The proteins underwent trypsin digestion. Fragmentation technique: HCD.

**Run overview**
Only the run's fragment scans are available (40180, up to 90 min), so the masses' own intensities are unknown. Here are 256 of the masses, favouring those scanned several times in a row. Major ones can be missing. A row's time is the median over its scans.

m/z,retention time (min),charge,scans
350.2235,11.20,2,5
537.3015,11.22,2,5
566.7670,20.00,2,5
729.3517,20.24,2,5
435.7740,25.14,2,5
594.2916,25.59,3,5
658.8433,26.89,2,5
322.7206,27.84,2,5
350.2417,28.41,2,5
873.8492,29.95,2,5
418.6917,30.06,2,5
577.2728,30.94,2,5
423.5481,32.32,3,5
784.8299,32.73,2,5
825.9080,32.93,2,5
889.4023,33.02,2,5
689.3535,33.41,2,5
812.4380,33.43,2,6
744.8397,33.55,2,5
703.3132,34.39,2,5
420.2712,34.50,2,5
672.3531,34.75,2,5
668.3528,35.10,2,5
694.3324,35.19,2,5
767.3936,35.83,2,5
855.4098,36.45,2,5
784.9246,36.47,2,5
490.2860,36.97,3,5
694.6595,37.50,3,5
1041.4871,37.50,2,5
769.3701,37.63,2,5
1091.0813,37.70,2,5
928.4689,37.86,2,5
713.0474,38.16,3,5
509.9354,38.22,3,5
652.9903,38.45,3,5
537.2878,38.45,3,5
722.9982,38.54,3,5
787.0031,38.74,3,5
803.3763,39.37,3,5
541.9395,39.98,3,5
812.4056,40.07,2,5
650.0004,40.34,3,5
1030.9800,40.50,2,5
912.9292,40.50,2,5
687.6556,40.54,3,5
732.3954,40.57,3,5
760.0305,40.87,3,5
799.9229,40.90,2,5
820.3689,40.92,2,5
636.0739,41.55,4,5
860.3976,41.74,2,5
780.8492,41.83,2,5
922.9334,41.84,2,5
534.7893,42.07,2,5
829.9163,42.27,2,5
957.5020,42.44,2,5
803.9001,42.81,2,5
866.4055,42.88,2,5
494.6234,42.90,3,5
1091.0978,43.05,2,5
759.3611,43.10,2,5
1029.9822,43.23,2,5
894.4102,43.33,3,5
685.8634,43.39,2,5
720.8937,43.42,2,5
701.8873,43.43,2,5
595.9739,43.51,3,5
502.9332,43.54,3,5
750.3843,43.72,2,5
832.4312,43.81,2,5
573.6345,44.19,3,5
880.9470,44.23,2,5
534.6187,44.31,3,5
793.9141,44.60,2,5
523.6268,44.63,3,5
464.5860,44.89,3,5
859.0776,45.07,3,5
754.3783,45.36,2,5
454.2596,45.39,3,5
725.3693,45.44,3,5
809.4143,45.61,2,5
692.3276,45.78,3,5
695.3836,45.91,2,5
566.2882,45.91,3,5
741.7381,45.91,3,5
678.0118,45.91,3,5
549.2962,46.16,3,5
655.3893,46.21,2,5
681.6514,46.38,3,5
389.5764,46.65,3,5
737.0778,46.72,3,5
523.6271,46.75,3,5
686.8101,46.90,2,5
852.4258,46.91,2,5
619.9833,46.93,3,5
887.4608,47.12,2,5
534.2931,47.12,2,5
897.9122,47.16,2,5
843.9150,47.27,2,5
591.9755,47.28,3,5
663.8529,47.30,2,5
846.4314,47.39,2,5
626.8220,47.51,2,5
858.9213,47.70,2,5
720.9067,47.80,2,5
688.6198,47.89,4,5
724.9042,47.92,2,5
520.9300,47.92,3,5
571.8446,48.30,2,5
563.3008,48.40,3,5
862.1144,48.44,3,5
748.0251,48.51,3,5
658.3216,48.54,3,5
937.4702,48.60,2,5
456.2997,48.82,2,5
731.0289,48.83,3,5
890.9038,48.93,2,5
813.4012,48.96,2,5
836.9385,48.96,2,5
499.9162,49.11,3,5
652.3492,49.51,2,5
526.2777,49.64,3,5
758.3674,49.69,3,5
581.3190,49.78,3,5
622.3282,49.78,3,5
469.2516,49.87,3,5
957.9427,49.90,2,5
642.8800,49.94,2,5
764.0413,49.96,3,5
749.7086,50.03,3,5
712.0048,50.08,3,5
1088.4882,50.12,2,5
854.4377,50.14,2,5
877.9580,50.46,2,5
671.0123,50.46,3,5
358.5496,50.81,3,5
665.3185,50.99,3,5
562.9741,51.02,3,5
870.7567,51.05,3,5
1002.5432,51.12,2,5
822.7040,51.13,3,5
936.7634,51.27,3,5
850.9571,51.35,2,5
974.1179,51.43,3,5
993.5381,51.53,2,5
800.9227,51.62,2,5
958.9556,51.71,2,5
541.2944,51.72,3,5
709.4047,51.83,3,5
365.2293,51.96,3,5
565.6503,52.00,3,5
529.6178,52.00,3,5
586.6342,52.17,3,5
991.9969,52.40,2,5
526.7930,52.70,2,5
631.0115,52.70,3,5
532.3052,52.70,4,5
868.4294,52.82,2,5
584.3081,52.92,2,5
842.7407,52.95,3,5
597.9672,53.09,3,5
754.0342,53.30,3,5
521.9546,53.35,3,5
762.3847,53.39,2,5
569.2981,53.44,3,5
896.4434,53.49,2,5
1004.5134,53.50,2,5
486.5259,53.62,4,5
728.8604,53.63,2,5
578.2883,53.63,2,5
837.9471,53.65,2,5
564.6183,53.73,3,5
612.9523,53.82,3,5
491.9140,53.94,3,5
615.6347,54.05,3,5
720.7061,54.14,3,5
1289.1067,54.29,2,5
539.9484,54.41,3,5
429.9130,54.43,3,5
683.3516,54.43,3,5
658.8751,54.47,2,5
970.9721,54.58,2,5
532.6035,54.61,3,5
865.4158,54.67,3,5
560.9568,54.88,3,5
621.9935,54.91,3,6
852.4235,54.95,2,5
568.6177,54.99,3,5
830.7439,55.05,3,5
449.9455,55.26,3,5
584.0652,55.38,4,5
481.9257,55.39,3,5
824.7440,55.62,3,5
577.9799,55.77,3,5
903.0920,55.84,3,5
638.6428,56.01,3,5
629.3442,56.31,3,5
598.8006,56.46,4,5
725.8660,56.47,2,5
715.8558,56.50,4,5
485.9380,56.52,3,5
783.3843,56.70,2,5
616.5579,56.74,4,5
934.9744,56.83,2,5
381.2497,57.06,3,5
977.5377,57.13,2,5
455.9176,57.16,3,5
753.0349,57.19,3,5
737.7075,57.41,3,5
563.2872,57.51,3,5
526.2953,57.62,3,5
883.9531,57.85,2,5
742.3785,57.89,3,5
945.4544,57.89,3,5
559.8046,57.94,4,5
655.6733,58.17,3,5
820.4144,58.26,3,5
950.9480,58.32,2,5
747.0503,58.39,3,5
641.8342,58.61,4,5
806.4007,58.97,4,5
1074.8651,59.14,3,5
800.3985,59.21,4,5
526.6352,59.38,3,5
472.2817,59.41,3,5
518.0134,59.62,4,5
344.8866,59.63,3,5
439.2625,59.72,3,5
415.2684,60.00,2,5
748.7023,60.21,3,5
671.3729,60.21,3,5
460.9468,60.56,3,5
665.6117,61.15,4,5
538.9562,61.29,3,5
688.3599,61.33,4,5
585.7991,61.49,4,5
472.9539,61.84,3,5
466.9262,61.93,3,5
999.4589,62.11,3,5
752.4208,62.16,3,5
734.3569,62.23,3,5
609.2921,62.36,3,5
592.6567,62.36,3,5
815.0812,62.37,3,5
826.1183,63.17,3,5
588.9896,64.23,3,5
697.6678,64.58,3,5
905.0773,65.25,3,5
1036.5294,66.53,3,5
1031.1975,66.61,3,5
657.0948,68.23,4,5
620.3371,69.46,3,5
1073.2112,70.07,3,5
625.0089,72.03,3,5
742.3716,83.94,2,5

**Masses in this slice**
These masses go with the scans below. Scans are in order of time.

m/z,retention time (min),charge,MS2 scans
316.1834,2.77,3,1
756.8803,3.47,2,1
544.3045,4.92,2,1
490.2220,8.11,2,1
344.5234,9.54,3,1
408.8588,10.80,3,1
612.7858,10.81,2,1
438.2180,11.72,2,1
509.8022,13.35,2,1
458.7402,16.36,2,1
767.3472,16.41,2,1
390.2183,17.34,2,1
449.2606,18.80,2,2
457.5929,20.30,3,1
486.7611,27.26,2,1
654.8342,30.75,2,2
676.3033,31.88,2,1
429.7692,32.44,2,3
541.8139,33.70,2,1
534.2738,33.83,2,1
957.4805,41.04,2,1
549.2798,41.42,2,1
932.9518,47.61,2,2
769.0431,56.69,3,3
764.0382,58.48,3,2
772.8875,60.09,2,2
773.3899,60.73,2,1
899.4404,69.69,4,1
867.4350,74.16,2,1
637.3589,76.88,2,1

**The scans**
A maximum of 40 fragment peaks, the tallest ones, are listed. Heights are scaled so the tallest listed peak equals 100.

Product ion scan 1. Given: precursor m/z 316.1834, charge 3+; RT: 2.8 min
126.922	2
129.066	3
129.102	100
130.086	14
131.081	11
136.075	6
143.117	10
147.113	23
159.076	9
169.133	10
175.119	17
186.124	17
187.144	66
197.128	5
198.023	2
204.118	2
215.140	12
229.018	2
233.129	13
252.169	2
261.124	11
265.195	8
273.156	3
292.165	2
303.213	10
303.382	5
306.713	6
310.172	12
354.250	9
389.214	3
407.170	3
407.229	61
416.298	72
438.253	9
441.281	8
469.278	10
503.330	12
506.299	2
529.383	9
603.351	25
Matched peaks: y1 at 147.113, y3 at 407.229, y3²⁺ at 204.118, y4 at 506.299, y5 at 603.351, y8²⁺ at 438.253, b2 at 159.076, y1-H2O at 129.102, y1-NH3 at 130.086, y2-H2O at 292.165, a2 at 131.081, int. SGK at 273.156, imm. Y at 136.075
Shortlist: {"ASGKPVPYK": "secure, 99%"}

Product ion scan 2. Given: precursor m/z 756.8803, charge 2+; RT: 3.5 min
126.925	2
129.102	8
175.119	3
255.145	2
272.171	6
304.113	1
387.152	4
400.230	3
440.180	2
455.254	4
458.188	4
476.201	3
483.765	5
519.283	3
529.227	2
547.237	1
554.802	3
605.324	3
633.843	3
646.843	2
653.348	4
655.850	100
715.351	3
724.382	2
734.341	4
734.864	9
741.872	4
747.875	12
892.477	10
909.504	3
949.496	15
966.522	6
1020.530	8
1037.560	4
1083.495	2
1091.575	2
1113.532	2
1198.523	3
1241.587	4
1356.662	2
Matched peaks: y1 at 175.119, y2 at 272.171, y3 at 400.230, y9 at 909.504, y9²⁺ at 455.254, y10 at 966.522, y10²⁺ at 483.765, y11 at 1037.560, y11²⁺ at 519.283, y12²⁺ at 554.802, y13²⁺ at 605.324, y14²⁺ at 655.850, b3 at 304.113, b5 at 476.201, b6 at 547.237, b13 at 1113.532, b14 at 1241.587, y2-NH3 at 255.145, y6-NH3 at 653.348, y7-NH3 at 724.382, y9-NH3 at 892.477, y10-NH3 at 949.496, y11-NH3 at 1020.530, y12-NH3 at 1091.575, y14-H2O²⁺ at 646.843, b4-H2O at 387.152, b5-H2O at 458.188, b6-H2O at 529.227, parent-H2O²⁺ at 747.875
Shortlist: {"SDTTAAGPAAGGRQPR": "secure, 99%"}

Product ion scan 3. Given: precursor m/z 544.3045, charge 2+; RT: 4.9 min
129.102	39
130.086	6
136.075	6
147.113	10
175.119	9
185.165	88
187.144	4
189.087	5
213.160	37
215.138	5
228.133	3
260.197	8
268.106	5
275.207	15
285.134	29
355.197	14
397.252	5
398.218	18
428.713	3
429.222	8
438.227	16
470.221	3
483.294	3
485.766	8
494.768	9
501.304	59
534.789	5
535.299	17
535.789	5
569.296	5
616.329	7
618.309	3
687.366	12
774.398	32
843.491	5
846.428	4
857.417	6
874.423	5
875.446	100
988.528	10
Matched peaks: y1 at 147.113, y2 at 275.207, y4 at 501.304, y5 at 616.329, y6 at 687.366, y7 at 774.398, y8 at 875.446, y8²⁺ at 438.227, y9 at 988.528, y9²⁺ at 494.768, b2 at 213.160, y1-H2O at 129.102, y1-NH3 at 130.086, y4-H2O at 483.294, y8-H2O²⁺ at 429.222, y9-H2O²⁺ at 485.766, b6-H2O at 569.296, a2 at 185.165, parent-H2O²⁺ at 535.299, parent-NH3²⁺ at 535.789, int. LT-CO at 187.144, int. TS at 189.087, int. LT at 215.138, int. PEK at 355.197, int. DPEK at 470.221
Shortlist: {"VLTSADPEKK": "secure, 99%"}

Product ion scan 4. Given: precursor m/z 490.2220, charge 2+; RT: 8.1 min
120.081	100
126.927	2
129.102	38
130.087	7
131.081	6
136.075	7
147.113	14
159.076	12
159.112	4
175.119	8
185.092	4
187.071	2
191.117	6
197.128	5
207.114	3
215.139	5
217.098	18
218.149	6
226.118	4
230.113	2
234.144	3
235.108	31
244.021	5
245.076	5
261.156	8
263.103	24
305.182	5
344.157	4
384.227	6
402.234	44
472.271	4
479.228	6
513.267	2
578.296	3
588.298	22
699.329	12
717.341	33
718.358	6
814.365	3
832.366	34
Matched peaks: y1 at 147.113, y2 at 218.149, y3 at 305.182, y4 at 402.234, y6 at 588.298, y7 at 717.341, y8 at 832.366, b2 at 263.103, y1-H2O at 129.102, y1-NH3 at 130.087, y4-H2O at 384.227, y5-H2O at 513.267, y7-H2O at 699.329, a2 at 235.108, int. SA-CO at 131.081, int. SA at 159.076, int. PS at 185.092, int. EG at 187.071, int. DE at 245.076, imm. F at 120.081
Shortlist: {"FDEGEPSAK": "secure, 99%"}

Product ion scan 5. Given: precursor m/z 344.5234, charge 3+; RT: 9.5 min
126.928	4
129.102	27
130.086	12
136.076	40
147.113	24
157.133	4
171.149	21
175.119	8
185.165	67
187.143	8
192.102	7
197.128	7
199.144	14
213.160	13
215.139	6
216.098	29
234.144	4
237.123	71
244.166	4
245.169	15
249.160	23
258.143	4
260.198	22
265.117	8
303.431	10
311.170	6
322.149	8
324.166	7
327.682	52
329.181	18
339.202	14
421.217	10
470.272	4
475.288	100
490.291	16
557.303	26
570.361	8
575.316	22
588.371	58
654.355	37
Matched peaks: y1 at 147.113, y2 at 234.144, y4 at 470.272, y5 at 557.303, y6 at 654.355, y6²⁺ at 327.682, b2 at 265.117, y1-H2O at 129.102, y1-NH3 at 130.086, a2 at 237.123, int. PSH at 322.149, int. SHV at 324.166, int. PSHV at 421.217, imm. Y at 136.076
Shortlist: {"TYLPSHVSK": "secure, 99%"}

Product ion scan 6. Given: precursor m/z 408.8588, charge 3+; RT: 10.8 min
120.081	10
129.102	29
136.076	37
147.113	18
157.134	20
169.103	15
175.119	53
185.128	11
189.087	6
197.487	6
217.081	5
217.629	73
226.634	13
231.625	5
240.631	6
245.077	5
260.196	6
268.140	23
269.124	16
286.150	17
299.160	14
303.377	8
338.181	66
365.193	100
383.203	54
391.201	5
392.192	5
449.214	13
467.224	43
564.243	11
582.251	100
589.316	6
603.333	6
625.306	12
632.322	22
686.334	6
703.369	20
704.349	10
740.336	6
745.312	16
Matched peaks: y1 at 175.119, y2 at 338.181, y3 at 467.224, y4 at 582.251, y5 at 745.312, b2 at 286.150, b3 at 383.203, b4²⁺ at 240.631, y3-H2O at 449.214, y4-H2O at 564.243, b2-H2O at 268.140, b2-NH3 at 269.124, b3-H2O at 365.193, b4-H2O²⁺ at 231.625, b5-H2O at 625.306, b6-H2O at 740.336, int. DE-CO at 217.081, int. DE at 245.077, imm. Y at 136.076
Shortlist: {"ERPPYDEYR": "secure, 99%"}

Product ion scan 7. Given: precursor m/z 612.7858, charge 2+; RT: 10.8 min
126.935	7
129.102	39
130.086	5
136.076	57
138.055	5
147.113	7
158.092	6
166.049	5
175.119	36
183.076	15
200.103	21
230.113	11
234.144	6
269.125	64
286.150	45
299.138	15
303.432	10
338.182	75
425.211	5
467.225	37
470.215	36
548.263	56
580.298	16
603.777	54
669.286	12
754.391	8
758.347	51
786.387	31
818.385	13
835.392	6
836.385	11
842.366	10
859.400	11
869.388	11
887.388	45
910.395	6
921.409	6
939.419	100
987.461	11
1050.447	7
The same neutral mass as scan 6, in a different charge state and at about the same time. Shared peaks include scan 6's b2, y1, y2 and y3.
Matched peaks: y1 at 175.119, y2 at 338.182, y3 at 467.225, y6 at 842.366, y7 at 939.419, y7²⁺ at 470.215, y8²⁺ at 548.263, b2 at 286.150, b6 at 758.347, b7 at 887.388, b8 at 1050.447, y1-NH3 at 158.092, y7-H2O at 921.409, b2-NH3 at 269.125, parent-H2O²⁺ at 603.777, imm. Y at 136.076
Shortlist: {"ERPPYDEYR": "secure, 99%"}

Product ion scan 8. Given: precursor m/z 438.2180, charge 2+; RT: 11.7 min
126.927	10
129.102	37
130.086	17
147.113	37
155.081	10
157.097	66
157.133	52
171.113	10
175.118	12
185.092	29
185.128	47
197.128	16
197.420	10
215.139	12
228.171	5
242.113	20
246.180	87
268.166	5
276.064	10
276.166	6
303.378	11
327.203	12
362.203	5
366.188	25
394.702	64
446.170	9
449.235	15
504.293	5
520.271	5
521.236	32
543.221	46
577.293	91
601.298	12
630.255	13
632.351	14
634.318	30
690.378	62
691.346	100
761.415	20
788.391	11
Matched peaks: y1 at 147.113, y2 at 246.180, y4 at 521.236, y5 at 634.318, y6 at 691.346, y7 at 788.391, y7²⁺ at 394.702, b2 at 185.092, b3 at 242.113, b6 at 630.255, y1-H2O at 129.102, y1-NH3 at 130.086, y2-H2O at 228.171, a2 at 157.097, int. PG at 155.081, int. GI at 171.113, int. PGI at 268.166, int. C(cam)D at 276.064, int. GIC(cam)D at 446.170, int. PGIC(cam)D at 543.221
Shortlist: {"SPGIC(cam)DVK": "secure, 99%"}

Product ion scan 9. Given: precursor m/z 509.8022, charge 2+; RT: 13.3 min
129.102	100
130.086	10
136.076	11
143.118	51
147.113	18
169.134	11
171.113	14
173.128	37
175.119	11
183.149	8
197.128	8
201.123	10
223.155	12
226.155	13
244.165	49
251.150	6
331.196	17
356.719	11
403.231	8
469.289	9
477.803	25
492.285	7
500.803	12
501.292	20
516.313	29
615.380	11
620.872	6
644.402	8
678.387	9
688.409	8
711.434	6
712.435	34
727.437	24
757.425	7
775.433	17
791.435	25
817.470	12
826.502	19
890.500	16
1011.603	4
Matched peaks: y1 at 147.113, y2 at 244.165, y3 at 331.196, y6 at 644.402, y7 at 791.435, y8 at 890.500, b6 at 688.409, b7 at 775.433, y1-H2O at 129.102, y1-NH3 at 130.086, y2-H2O at 226.155, y7-CH4SO at 727.437, y8-CH4SO at 826.502, b7-H2O at 757.425, parent-CH4SO²⁺ at 477.803, parent-H2O²⁺ at 500.803, parent-NH3²⁺ at 501.292
Shortlist: {"KVM(ox)SLLSPK": "secure, 99%"}

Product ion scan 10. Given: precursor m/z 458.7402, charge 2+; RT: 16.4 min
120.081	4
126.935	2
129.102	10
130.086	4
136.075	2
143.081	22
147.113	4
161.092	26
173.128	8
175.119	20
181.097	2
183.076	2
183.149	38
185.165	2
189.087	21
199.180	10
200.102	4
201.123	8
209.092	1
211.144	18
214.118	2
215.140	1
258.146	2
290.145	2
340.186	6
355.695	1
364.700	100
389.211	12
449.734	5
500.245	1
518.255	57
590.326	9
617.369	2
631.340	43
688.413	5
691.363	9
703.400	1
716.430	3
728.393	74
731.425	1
Matched peaks: y1 at 175.119, y2 at 290.145, y3 at 389.211, y4 at 518.255, y5 at 631.340, y6 at 728.393, y6²⁺ at 364.700, b2 at 189.087, y4-H2O at 500.245, y6-H2O²⁺ at 355.695, a2 at 161.092, a3 at 258.146, parent-H2O²⁺ at 449.734, int. PL-CO at 183.149, int. PL at 211.144, int. PLE at 340.186
Shortlist: {"STPLEVDR": "secure, 99%"}

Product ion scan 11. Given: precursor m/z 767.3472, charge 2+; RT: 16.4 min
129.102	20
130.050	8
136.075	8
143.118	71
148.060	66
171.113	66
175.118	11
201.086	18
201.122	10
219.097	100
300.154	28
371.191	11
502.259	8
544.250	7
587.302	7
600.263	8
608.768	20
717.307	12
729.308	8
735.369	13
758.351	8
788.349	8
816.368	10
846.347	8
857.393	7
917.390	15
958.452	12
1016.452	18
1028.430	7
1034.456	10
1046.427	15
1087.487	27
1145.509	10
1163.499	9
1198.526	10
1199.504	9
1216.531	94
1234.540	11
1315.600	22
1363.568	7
Matched peaks: y1 at 148.060, y2 at 219.097, y9 at 1034.456, y10 at 1163.499, y11 at 1234.540, b2 at 171.113, b3 at 300.154, b4 at 371.191, b7 at 729.308, b8 at 857.393, b9 at 958.452, b10 at 1087.487, b10²⁺ at 544.250, b11 at 1216.531, b11²⁺ at 608.768, b12 at 1315.600, y1-H2O at 130.050, y2-H2O at 201.086, y9-H2O at 1016.452, b11-H2O at 1198.526, b11-NH3 at 1199.504, a2 at 143.118
Shortlist: {"GIEAENDKTEEVAE": "secure, 99%"}

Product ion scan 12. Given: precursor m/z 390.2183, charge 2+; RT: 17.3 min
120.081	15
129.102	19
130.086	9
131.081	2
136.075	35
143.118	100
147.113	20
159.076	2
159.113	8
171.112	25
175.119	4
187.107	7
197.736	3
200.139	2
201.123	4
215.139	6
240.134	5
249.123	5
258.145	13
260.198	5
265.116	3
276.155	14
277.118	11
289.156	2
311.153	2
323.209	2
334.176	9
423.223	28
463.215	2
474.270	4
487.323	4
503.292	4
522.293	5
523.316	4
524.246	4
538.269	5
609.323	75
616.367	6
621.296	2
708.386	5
Matched peaks: y1 at 147.113, y2 at 276.155, y3 at 423.223, y4 at 522.293, y5 at 609.323, y6 at 708.386, b2 at 171.112, b3 at 258.145, y1-H2O at 129.102, y1-NH3 at 130.086, b3-H2O at 240.134, a2 at 143.118, int. VS-CO at 159.113, int. VS at 187.107, int. FE-CO at 249.123, int. FE at 277.118, int. SVF at 334.176, int. SVFE at 463.215, imm. F at 120.081
Shortlist: {"AVSVFEK": "secure, 99%"}

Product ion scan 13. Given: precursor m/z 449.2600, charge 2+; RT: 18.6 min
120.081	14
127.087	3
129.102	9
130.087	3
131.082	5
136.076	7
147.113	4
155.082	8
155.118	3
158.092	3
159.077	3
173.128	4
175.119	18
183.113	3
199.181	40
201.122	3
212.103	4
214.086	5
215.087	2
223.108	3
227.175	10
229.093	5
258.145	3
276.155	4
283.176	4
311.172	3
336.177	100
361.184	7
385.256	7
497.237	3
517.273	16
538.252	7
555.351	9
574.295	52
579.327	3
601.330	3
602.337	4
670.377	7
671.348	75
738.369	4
Matched peaks: y1 at 175.119, y3 at 361.184, y5 at 517.273, y6 at 574.295, y7 at 671.348, y7²⁺ at 336.177, b2 at 227.175, y1-NH3 at 158.092, a2 at 199.181, int. PG-CO at 127.087, int. PG at 155.082, int. PGG at 212.103, int. PGGV at 311.172, int. PGGVAD at 497.237
Shortlist: {"IIPGGVADR": "secure, 99%"}

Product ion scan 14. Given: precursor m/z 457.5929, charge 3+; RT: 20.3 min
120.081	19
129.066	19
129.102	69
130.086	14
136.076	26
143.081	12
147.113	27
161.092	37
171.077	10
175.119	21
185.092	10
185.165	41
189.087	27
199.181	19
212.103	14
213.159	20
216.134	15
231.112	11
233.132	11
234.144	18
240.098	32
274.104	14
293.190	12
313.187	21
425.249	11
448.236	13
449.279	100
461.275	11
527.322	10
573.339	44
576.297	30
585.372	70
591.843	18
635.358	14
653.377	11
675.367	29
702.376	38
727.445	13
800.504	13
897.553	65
Matched peaks: y1 at 175.119, y5 at 585.372, y5²⁺ at 293.190, y7 at 800.504, y8 at 897.553, y8²⁺ at 449.279, y10²⁺ at 527.322, y11²⁺ at 591.843, y12²⁺ at 635.358, b2 at 189.087, b2-H2O at 171.077, a2 at 161.092, int. SEG at 274.104, int. PSK at 313.187
Shortlist: {"TSEGVPSKPLSLR": "secure, 99%"}

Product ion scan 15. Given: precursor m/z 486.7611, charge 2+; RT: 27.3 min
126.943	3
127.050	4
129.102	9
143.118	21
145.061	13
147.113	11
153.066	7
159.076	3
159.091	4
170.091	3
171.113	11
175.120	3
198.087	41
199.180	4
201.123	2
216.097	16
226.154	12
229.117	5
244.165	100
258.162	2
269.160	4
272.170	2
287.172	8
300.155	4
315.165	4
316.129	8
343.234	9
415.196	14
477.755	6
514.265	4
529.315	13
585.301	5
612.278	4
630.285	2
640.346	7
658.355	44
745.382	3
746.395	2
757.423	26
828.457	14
Matched peaks: y1 at 147.113, y2 at 244.165, y3 at 343.234, y4 at 529.315, y5 at 658.355, y6 at 757.423, y7 at 828.457, b2 at 145.061, b3 at 216.097, b4 at 315.165, b6 at 630.285, y1-H2O at 129.102, y2-H2O at 226.154, y5-H2O at 640.346, b2-H2O at 127.050, b3-H2O at 198.087, b6-H2O at 612.278, a4 at 287.172, parent-H2O²⁺ at 477.755, int. AV-CO at 143.118, int. SA at 159.076, int. AV at 171.113, int. VE-CO at 201.123, int. VE at 229.117, int. AVE at 300.155, int. EW at 316.129, int. VEW at 415.196, int. VEWV at 514.265, imm. W at 159.091
Shortlist: {"GSAVEWVPK": "secure, 99%"}

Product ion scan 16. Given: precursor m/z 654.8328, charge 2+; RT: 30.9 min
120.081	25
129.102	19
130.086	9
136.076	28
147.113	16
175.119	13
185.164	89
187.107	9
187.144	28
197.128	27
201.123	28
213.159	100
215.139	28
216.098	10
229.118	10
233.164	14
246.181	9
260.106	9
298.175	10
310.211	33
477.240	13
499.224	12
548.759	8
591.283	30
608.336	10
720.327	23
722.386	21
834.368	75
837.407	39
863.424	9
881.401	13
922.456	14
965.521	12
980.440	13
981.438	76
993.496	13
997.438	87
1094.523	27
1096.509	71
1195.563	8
Matched peaks: y1 at 147.113, y2 at 246.181, y6 at 608.336, y7 at 722.386, y8 at 837.407, y9 at 997.438, y9²⁺ at 499.224, y10 at 1096.509, y10²⁺ at 548.759, b2 at 213.159, y1-H2O at 129.102, y1-NH3 at 130.086, a2 at 185.164, int. GTG at 216.098, int. VC(cam) at 260.106, imm. F at 120.081
Shortlist: {"VLVC(cam)DNGTGFVK": "secure, 99%"}

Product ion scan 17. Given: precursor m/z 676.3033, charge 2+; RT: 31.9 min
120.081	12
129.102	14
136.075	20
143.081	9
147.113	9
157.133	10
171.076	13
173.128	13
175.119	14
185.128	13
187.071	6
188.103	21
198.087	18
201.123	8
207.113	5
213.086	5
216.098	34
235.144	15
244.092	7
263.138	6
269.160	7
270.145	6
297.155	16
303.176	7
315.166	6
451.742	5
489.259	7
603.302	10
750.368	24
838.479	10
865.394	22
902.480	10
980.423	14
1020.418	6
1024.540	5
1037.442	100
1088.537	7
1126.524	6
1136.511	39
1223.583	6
Matched peaks: y1 at 175.119, y2 at 303.176, y3 at 489.259, y4 at 603.302, y5 at 750.368, y6 at 865.394, y7 at 980.423, y8 at 1037.442, y9 at 1136.511, b2 at 216.098, b3 at 315.166, y8-NH3 at 1020.418, b2-H2O at 198.087, b3-H2O at 297.155, a2 at 188.103, int. TV-CO at 173.128, int. TV at 201.123, imm. F at 120.081
Shortlist: {"NTVGDDFNWQR": "secure, 99%"}

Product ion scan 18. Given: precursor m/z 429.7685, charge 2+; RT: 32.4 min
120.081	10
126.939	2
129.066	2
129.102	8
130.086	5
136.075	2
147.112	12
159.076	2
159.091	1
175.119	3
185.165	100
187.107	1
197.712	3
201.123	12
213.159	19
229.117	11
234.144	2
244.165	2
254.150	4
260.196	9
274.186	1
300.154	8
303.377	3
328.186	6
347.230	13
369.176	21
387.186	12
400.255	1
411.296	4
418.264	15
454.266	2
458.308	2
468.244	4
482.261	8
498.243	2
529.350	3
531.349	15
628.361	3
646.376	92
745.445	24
Matched peaks: y1 at 147.112, y2 at 260.196, y3 at 347.230, y4 at 418.264, y5 at 531.349, y6 at 646.376, y7 at 745.445, b2 at 213.159, b3 at 328.186, y1-H2O at 129.102, y1-NH3 at 130.086, y4-H2O at 400.255, y4-NH3²⁺ at 201.123, y6-H2O at 628.361, a2 at 185.165, int. AS at 159.076, int. DI at 229.117, int. DIA at 300.154, int. DIAS at 387.186
Shortlist: {"LVDIASIK": "secure, 98%"}

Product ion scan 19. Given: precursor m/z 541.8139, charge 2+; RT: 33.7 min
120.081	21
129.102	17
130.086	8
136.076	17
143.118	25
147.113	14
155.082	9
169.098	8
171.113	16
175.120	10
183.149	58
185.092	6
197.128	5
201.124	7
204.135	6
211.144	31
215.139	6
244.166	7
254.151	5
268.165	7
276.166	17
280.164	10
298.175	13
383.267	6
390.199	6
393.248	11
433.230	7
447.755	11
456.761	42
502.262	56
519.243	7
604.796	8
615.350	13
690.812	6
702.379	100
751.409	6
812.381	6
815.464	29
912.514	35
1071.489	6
Matched peaks: y1 at 175.120, y2 at 276.166, y4 at 502.262, y5 at 615.350, y6 at 702.379, y7 at 815.464, y8 at 912.514, y8²⁺ at 456.761, b2 at 171.113, b3 at 268.165, y8-H2O²⁺ at 447.755, a2 at 143.118, int. PL-CO at 183.149, int. VP at 197.128, int. LS at 201.124, int. PL at 211.144, int. PLS-H2O at 280.164, int. PLS at 298.175
Shortlist: {"AVPLSIPETR": "secure, 98%"}

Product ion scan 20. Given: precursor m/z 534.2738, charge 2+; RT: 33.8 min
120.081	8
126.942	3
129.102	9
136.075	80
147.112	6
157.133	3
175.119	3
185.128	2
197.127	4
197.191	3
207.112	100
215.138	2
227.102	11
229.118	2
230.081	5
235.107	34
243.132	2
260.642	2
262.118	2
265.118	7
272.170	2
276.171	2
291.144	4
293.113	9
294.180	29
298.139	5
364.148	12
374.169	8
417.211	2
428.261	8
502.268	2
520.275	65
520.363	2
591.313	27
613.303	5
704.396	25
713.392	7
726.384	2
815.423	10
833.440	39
Matched peaks: y1 at 147.112, y2 at 294.180, y4 at 520.275, y4²⁺ at 260.642, y5 at 591.313, y6 at 704.396, y7 at 833.440, b2 at 235.107, b3 at 364.148, y1-H2O at 129.102, y2-H2O at 276.171, y4-H2O at 502.268, y7-H2O at 815.423, a2 at 207.112, int. LA-CO at 157.133, int. LA at 185.128, int. EL-CO at 215.138, int. PE at 227.102, int. EL at 243.132, int. YE-CO at 265.118, int. YE at 293.113, int. APE at 298.139, int. PEF at 374.169, imm. F at 120.081, imm. Y at 136.075
Shortlist: {"AYELAPEFK": "secure, 99%"}

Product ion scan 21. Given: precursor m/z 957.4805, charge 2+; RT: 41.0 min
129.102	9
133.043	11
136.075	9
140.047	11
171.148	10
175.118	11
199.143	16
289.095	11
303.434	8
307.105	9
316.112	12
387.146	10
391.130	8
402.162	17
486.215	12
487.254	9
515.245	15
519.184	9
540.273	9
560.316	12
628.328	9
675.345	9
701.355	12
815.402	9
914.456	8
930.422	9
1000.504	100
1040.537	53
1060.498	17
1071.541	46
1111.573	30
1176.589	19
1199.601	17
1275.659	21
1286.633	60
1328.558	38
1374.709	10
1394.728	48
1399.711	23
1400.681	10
Matched peaks: y1 at 175.118, y5 at 560.316, y6 at 675.345, y9 at 1000.504, y10 at 1071.541, y11 at 1199.601, y12 at 1286.633, y13 at 1399.711, b4 at 402.162, b5 at 515.245, b6 at 628.328, b9 at 914.456, a5 at 487.254
Shortlist: {"ASQDLLSQAPEVDTVANR": "secure, 99%"}

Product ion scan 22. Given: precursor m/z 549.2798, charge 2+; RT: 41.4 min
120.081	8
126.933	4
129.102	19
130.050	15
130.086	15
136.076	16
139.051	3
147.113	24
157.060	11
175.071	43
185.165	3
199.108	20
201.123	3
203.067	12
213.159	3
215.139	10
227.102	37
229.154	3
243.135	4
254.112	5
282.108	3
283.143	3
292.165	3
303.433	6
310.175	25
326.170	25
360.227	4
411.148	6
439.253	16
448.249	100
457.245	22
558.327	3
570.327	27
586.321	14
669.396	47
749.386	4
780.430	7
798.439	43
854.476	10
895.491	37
Matched peaks: y1 at 147.113, y2 at 310.175, y3 at 457.245, y4 at 570.327, y5 at 669.396, y6 at 798.439, y7 at 895.491, y7²⁺ at 448.249, b2 at 203.067, y1-H2O at 129.102, y1-NH3 at 130.086, y2-H2O at 292.165, y6-H2O at 780.430, b3-H2O at 282.108, b4-H2O at 411.148, a2 at 175.071, int. VL-CO at 185.165, int. PE-CO at 199.108, int. VL at 213.159, int. PE at 227.102, int. PEV at 326.170, int. VLF at 360.227, int. PEVL at 439.253, int. PEVLF at 586.321, int. PEVLFY at 749.386, imm. F at 120.081, imm. Y at 136.076
Shortlist: {"DSPEVLFYK": "secure, 99%"}

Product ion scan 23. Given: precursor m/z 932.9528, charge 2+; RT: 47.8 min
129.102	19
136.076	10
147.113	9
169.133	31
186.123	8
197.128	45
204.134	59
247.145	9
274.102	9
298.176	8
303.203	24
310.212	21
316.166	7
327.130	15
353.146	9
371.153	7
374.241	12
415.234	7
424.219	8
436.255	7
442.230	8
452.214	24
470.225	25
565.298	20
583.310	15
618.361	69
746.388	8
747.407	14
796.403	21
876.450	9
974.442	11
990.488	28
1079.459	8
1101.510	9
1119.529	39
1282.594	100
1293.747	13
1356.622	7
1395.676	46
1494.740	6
Matched peaks: y1 at 147.113, y2 at 204.134, y3 at 303.203, y4 at 374.241, y6 at 618.361, y7 at 747.407, y8 at 876.450, y9 at 990.488, y10 at 1119.529, y11 at 1282.594, y12 at 1395.676, y13 at 1494.740, y14²⁺ at 796.403, b3 at 274.102, b4 at 371.153, b5 at 470.225, b6 at 583.310, y1-H2O at 129.102, y2-H2O at 186.123, y10-H2O at 1101.510, b4-H2O at 353.146, b5-H2O at 452.214, b6-H2O at 565.298, a5 at 442.230, int. PV-CO at 169.133, int. PV at 197.128, int. TPV at 298.176, int. PVI at 310.212, int. PFA at 316.166, int. PFAV at 415.234, imm. Y at 136.076
Shortlist: {"GDTPVIYENEEPFAVGK": "secure, 99%"}

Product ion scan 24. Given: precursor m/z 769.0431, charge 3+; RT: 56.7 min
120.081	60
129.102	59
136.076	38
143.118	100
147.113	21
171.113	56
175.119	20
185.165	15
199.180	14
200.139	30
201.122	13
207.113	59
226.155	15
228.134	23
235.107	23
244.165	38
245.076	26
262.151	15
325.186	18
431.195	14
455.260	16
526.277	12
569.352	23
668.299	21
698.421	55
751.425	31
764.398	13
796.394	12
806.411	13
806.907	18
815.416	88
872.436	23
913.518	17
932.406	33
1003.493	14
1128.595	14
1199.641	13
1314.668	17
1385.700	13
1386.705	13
Matched peaks: -
Shortlist: unassigned

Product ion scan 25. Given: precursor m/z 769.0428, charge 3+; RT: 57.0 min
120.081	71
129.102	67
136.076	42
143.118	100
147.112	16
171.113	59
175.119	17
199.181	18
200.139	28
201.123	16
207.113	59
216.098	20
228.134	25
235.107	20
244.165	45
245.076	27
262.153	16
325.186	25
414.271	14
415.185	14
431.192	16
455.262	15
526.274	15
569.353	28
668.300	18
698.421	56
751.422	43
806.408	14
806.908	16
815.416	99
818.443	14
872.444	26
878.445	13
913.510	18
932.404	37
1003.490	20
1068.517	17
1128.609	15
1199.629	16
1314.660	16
Matched peaks: -
Shortlist: unknown

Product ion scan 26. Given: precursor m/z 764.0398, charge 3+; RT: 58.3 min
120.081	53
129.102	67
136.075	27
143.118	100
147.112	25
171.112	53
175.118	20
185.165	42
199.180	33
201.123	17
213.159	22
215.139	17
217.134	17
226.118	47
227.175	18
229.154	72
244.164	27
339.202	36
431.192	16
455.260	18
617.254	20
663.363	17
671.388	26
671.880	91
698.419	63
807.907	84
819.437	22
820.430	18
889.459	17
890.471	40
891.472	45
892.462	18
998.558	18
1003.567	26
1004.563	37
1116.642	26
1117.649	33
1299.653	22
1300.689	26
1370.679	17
Matched peaks: y1 at 147.112, y2 at 244.164, y7 at 698.419, y10 at 998.558, y13 at 1299.653, y14 at 1370.679, y16²⁺ at 807.907, b2 at 171.112, y1-H2O at 129.102, a2 at 143.118, int. PFAD at 431.192, int. PTGAK at 455.260, int. PFADAN(deam) at 617.254, imm. F at 120.081
Shortlist: {"GLEDFNPFADAN(deam)TAQPTGAKPK": "probable, 85%", "something else": "outside chance, 15%"}

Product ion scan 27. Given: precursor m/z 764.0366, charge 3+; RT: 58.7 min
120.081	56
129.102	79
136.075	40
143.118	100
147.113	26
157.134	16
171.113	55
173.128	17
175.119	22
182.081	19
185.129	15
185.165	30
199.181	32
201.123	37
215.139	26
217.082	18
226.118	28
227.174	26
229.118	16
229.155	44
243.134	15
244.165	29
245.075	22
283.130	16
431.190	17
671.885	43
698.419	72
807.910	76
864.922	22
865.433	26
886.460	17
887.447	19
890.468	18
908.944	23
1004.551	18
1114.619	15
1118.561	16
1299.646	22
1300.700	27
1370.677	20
Same precursor as scan 26 and at about the same time. Shared peaks include that scan's b2, y1, y2, y7, y13, y14 and y16²⁺.
Matched peaks: y1 at 147.113, y2 at 244.165, y7 at 698.419, y13 at 1299.646, y14 at 1370.677, y16²⁺ at 807.910, y17²⁺ at 864.922, b2 at 171.113, y1-H2O at 129.102, a2 at 143.118, int. PFAD at 431.190, imm. F at 120.081
Shortlist: {"GLEDFNPFADAN(deam)TAQPTGAKPK": "uncertain, 55%", "GLEDFNPFADANTAQ(deam)PTGAKPK": "outside chance, 25%", "something else": "outside chance, 20%"}
The fragments leave the site open.

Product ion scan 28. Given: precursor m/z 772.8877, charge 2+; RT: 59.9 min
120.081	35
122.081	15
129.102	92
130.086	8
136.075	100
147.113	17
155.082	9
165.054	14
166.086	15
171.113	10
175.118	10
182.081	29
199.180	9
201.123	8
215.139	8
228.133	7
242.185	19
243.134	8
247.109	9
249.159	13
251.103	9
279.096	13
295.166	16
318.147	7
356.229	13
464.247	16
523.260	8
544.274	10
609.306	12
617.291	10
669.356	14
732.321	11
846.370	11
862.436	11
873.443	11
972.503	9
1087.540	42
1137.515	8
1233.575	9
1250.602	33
Matched peaks: y1 at 182.081, y2 at 295.166, b2 at 242.185, b3 at 356.229, b6 at 669.356, b8 at 873.443, b10 at 1087.540, b10²⁺ at 544.274, b11 at 1250.602, b11-NH3 at 1233.575, b11-NH3²⁺ at 617.291, int. DY-CO at 251.103, int. DY at 279.096, imm. F at 120.081, imm. Y at 136.075
Shortlist: {"LKNPTDGFVDYIY": "secure, 98%"}

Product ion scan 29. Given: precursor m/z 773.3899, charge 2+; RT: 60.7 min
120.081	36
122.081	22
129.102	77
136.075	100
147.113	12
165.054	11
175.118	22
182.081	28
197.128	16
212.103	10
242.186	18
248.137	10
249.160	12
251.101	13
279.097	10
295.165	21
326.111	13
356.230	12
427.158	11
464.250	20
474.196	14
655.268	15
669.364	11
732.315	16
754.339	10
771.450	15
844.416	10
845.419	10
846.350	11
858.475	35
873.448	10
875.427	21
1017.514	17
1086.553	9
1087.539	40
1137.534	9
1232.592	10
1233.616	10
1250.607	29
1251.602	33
Matched peaks: y1 at 182.081, y2 at 295.165, b2 at 242.186, b3 at 356.230, b6 at 669.364, b8 at 873.448, b10 at 1087.539, b11 at 1250.607, b11-H2O at 1232.592, imm. F at 120.081, imm. Y at 136.075, b11 isotope at 1251.602
Shortlist: {"LKNPTDGFVDYIY with an M+1 precursor": "secure, 99%"}

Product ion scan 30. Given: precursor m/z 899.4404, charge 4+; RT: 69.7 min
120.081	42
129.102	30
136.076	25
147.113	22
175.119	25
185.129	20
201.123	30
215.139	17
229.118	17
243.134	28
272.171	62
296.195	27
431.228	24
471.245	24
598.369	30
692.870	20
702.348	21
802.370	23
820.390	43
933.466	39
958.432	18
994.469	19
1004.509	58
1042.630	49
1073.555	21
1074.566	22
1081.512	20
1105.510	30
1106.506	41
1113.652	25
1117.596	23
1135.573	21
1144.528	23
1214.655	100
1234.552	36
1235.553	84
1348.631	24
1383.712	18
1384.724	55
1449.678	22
Matched peaks: y1 at 147.113, y7 at 820.390, y8 at 933.466, y9 at 1004.509, y10 at 1117.596, b19²⁺ at 1081.512, b21³⁺ at 802.370, y1-H2O at 129.102, y2-NH3 at 201.123
Shortlist: {"INEAEKEM(ox)ETLAKESIEEANEAIALC(cam)EAELAK with an M+2 precursor": "uncertain, 50%", "something else": "uncertain, 50%"}

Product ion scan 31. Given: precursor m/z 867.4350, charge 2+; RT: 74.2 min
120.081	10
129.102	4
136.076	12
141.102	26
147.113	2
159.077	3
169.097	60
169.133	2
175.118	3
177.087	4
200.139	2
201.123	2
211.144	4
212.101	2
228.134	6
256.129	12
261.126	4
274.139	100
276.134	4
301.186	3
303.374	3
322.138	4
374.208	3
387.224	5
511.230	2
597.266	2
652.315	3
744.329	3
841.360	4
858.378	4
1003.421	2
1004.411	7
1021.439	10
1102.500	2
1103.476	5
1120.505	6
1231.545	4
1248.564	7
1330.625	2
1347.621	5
Matched peaks: y2 at 177.087, y3 at 274.139, y4 at 387.224, b2 at 159.077, b3 at 322.138, b5 at 597.266, b6 at 744.329, b7 at 858.378, b8 at 1021.439, b9 at 1120.505, b10 at 1248.564, b11 at 1347.621, y3-H2O at 256.129, b7-NH3 at 841.360, b8-H2O at 1003.421, b8-NH3 at 1004.411, b9-H2O at 1102.500, b9-NH3 at 1103.476, b10-NH3 at 1231.545, b11-NH3 at 1330.625, int. PA-CO at 141.102, int. PA at 169.097, int. VQ-CO at 200.139, int. IP at 211.144, int. VQ at 228.134, int. FQ at 276.134, imm. F at 120.081, imm. Y at 136.076
Shortlist: {"TGYFQFNYVQVIPAS": "secure, 99%"}

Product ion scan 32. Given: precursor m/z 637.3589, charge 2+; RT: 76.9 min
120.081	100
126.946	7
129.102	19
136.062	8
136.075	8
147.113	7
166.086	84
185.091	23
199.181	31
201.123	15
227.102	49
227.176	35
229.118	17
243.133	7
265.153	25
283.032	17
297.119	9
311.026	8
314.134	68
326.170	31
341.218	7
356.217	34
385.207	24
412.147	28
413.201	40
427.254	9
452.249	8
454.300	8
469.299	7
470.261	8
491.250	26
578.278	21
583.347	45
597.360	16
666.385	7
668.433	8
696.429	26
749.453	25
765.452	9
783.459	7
Matched peaks: y1 at 166.086, y2 at 265.153, y4 at 491.250, y5 at 578.278, b2 at 227.176, b3 at 356.217, b4 at 469.299, b6 at 597.360, b7 at 696.429, b8 at 783.459, b8-H2O at 765.452, a2 at 199.181, a7 at 668.433, int. SP at 185.091, int. EV-CO at 201.123, int. PE at 227.102, int. EV at 229.118, int. LE at 243.133, int. SPE at 314.134, int. PEV at 326.170, int. IAGV at 341.218, int. VSPE at 413.201, int. LEIA at 427.254, imm. F at 120.081
Shortlist: {"LLEIAGVSPEVF": "secure, 99%"}

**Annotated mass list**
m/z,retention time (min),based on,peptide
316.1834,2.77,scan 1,ASGKPVPYK
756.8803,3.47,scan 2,SDTTAAGPAAGGRQPR
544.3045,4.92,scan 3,VLTSADPEKK
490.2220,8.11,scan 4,FDEGEPSAK
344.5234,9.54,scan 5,TYLPSHVSK
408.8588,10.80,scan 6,ERPPYDEYR
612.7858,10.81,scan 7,ERPPYDEYR
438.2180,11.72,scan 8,SPGIC(cam)DVK
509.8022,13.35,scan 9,KVM(ox)SLLSPK
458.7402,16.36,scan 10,STPLEVDR
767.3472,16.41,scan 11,GIEAENDKTEEVAE
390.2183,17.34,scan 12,AVSVFEK
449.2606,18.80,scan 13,IIPGGVADR
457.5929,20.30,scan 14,TSEGVPSKPLSLR
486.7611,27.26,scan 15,GSAVEWVPK
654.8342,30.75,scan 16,VLVC(cam)DNGTGFVK
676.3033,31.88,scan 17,NTVGDDFNWQR
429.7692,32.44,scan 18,LVDIASIK
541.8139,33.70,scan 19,AVPLSIPETR
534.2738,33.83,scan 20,AYELAPEFK
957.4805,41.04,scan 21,ASQDLLSQAPEVDTVANR
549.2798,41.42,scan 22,DSPEVLFYK
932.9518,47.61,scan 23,GDTPVIYENEEPFAVGK
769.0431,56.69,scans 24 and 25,unknown
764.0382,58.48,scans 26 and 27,GLEDFNPFADAN(deam)TAQPTGAKPK
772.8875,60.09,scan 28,LKNPTDGFVDYIY
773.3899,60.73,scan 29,LKNPTDGFVDYIY with an M+1 precursor
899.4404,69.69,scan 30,INEAEKEM(ox)ETLAKESIEEANEAIALC(cam)EAELAK with an M+2 precursor (uncertain)
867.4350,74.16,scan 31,TGYFQFNYVQVIPAS
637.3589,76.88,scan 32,LLEIAGVSPEVF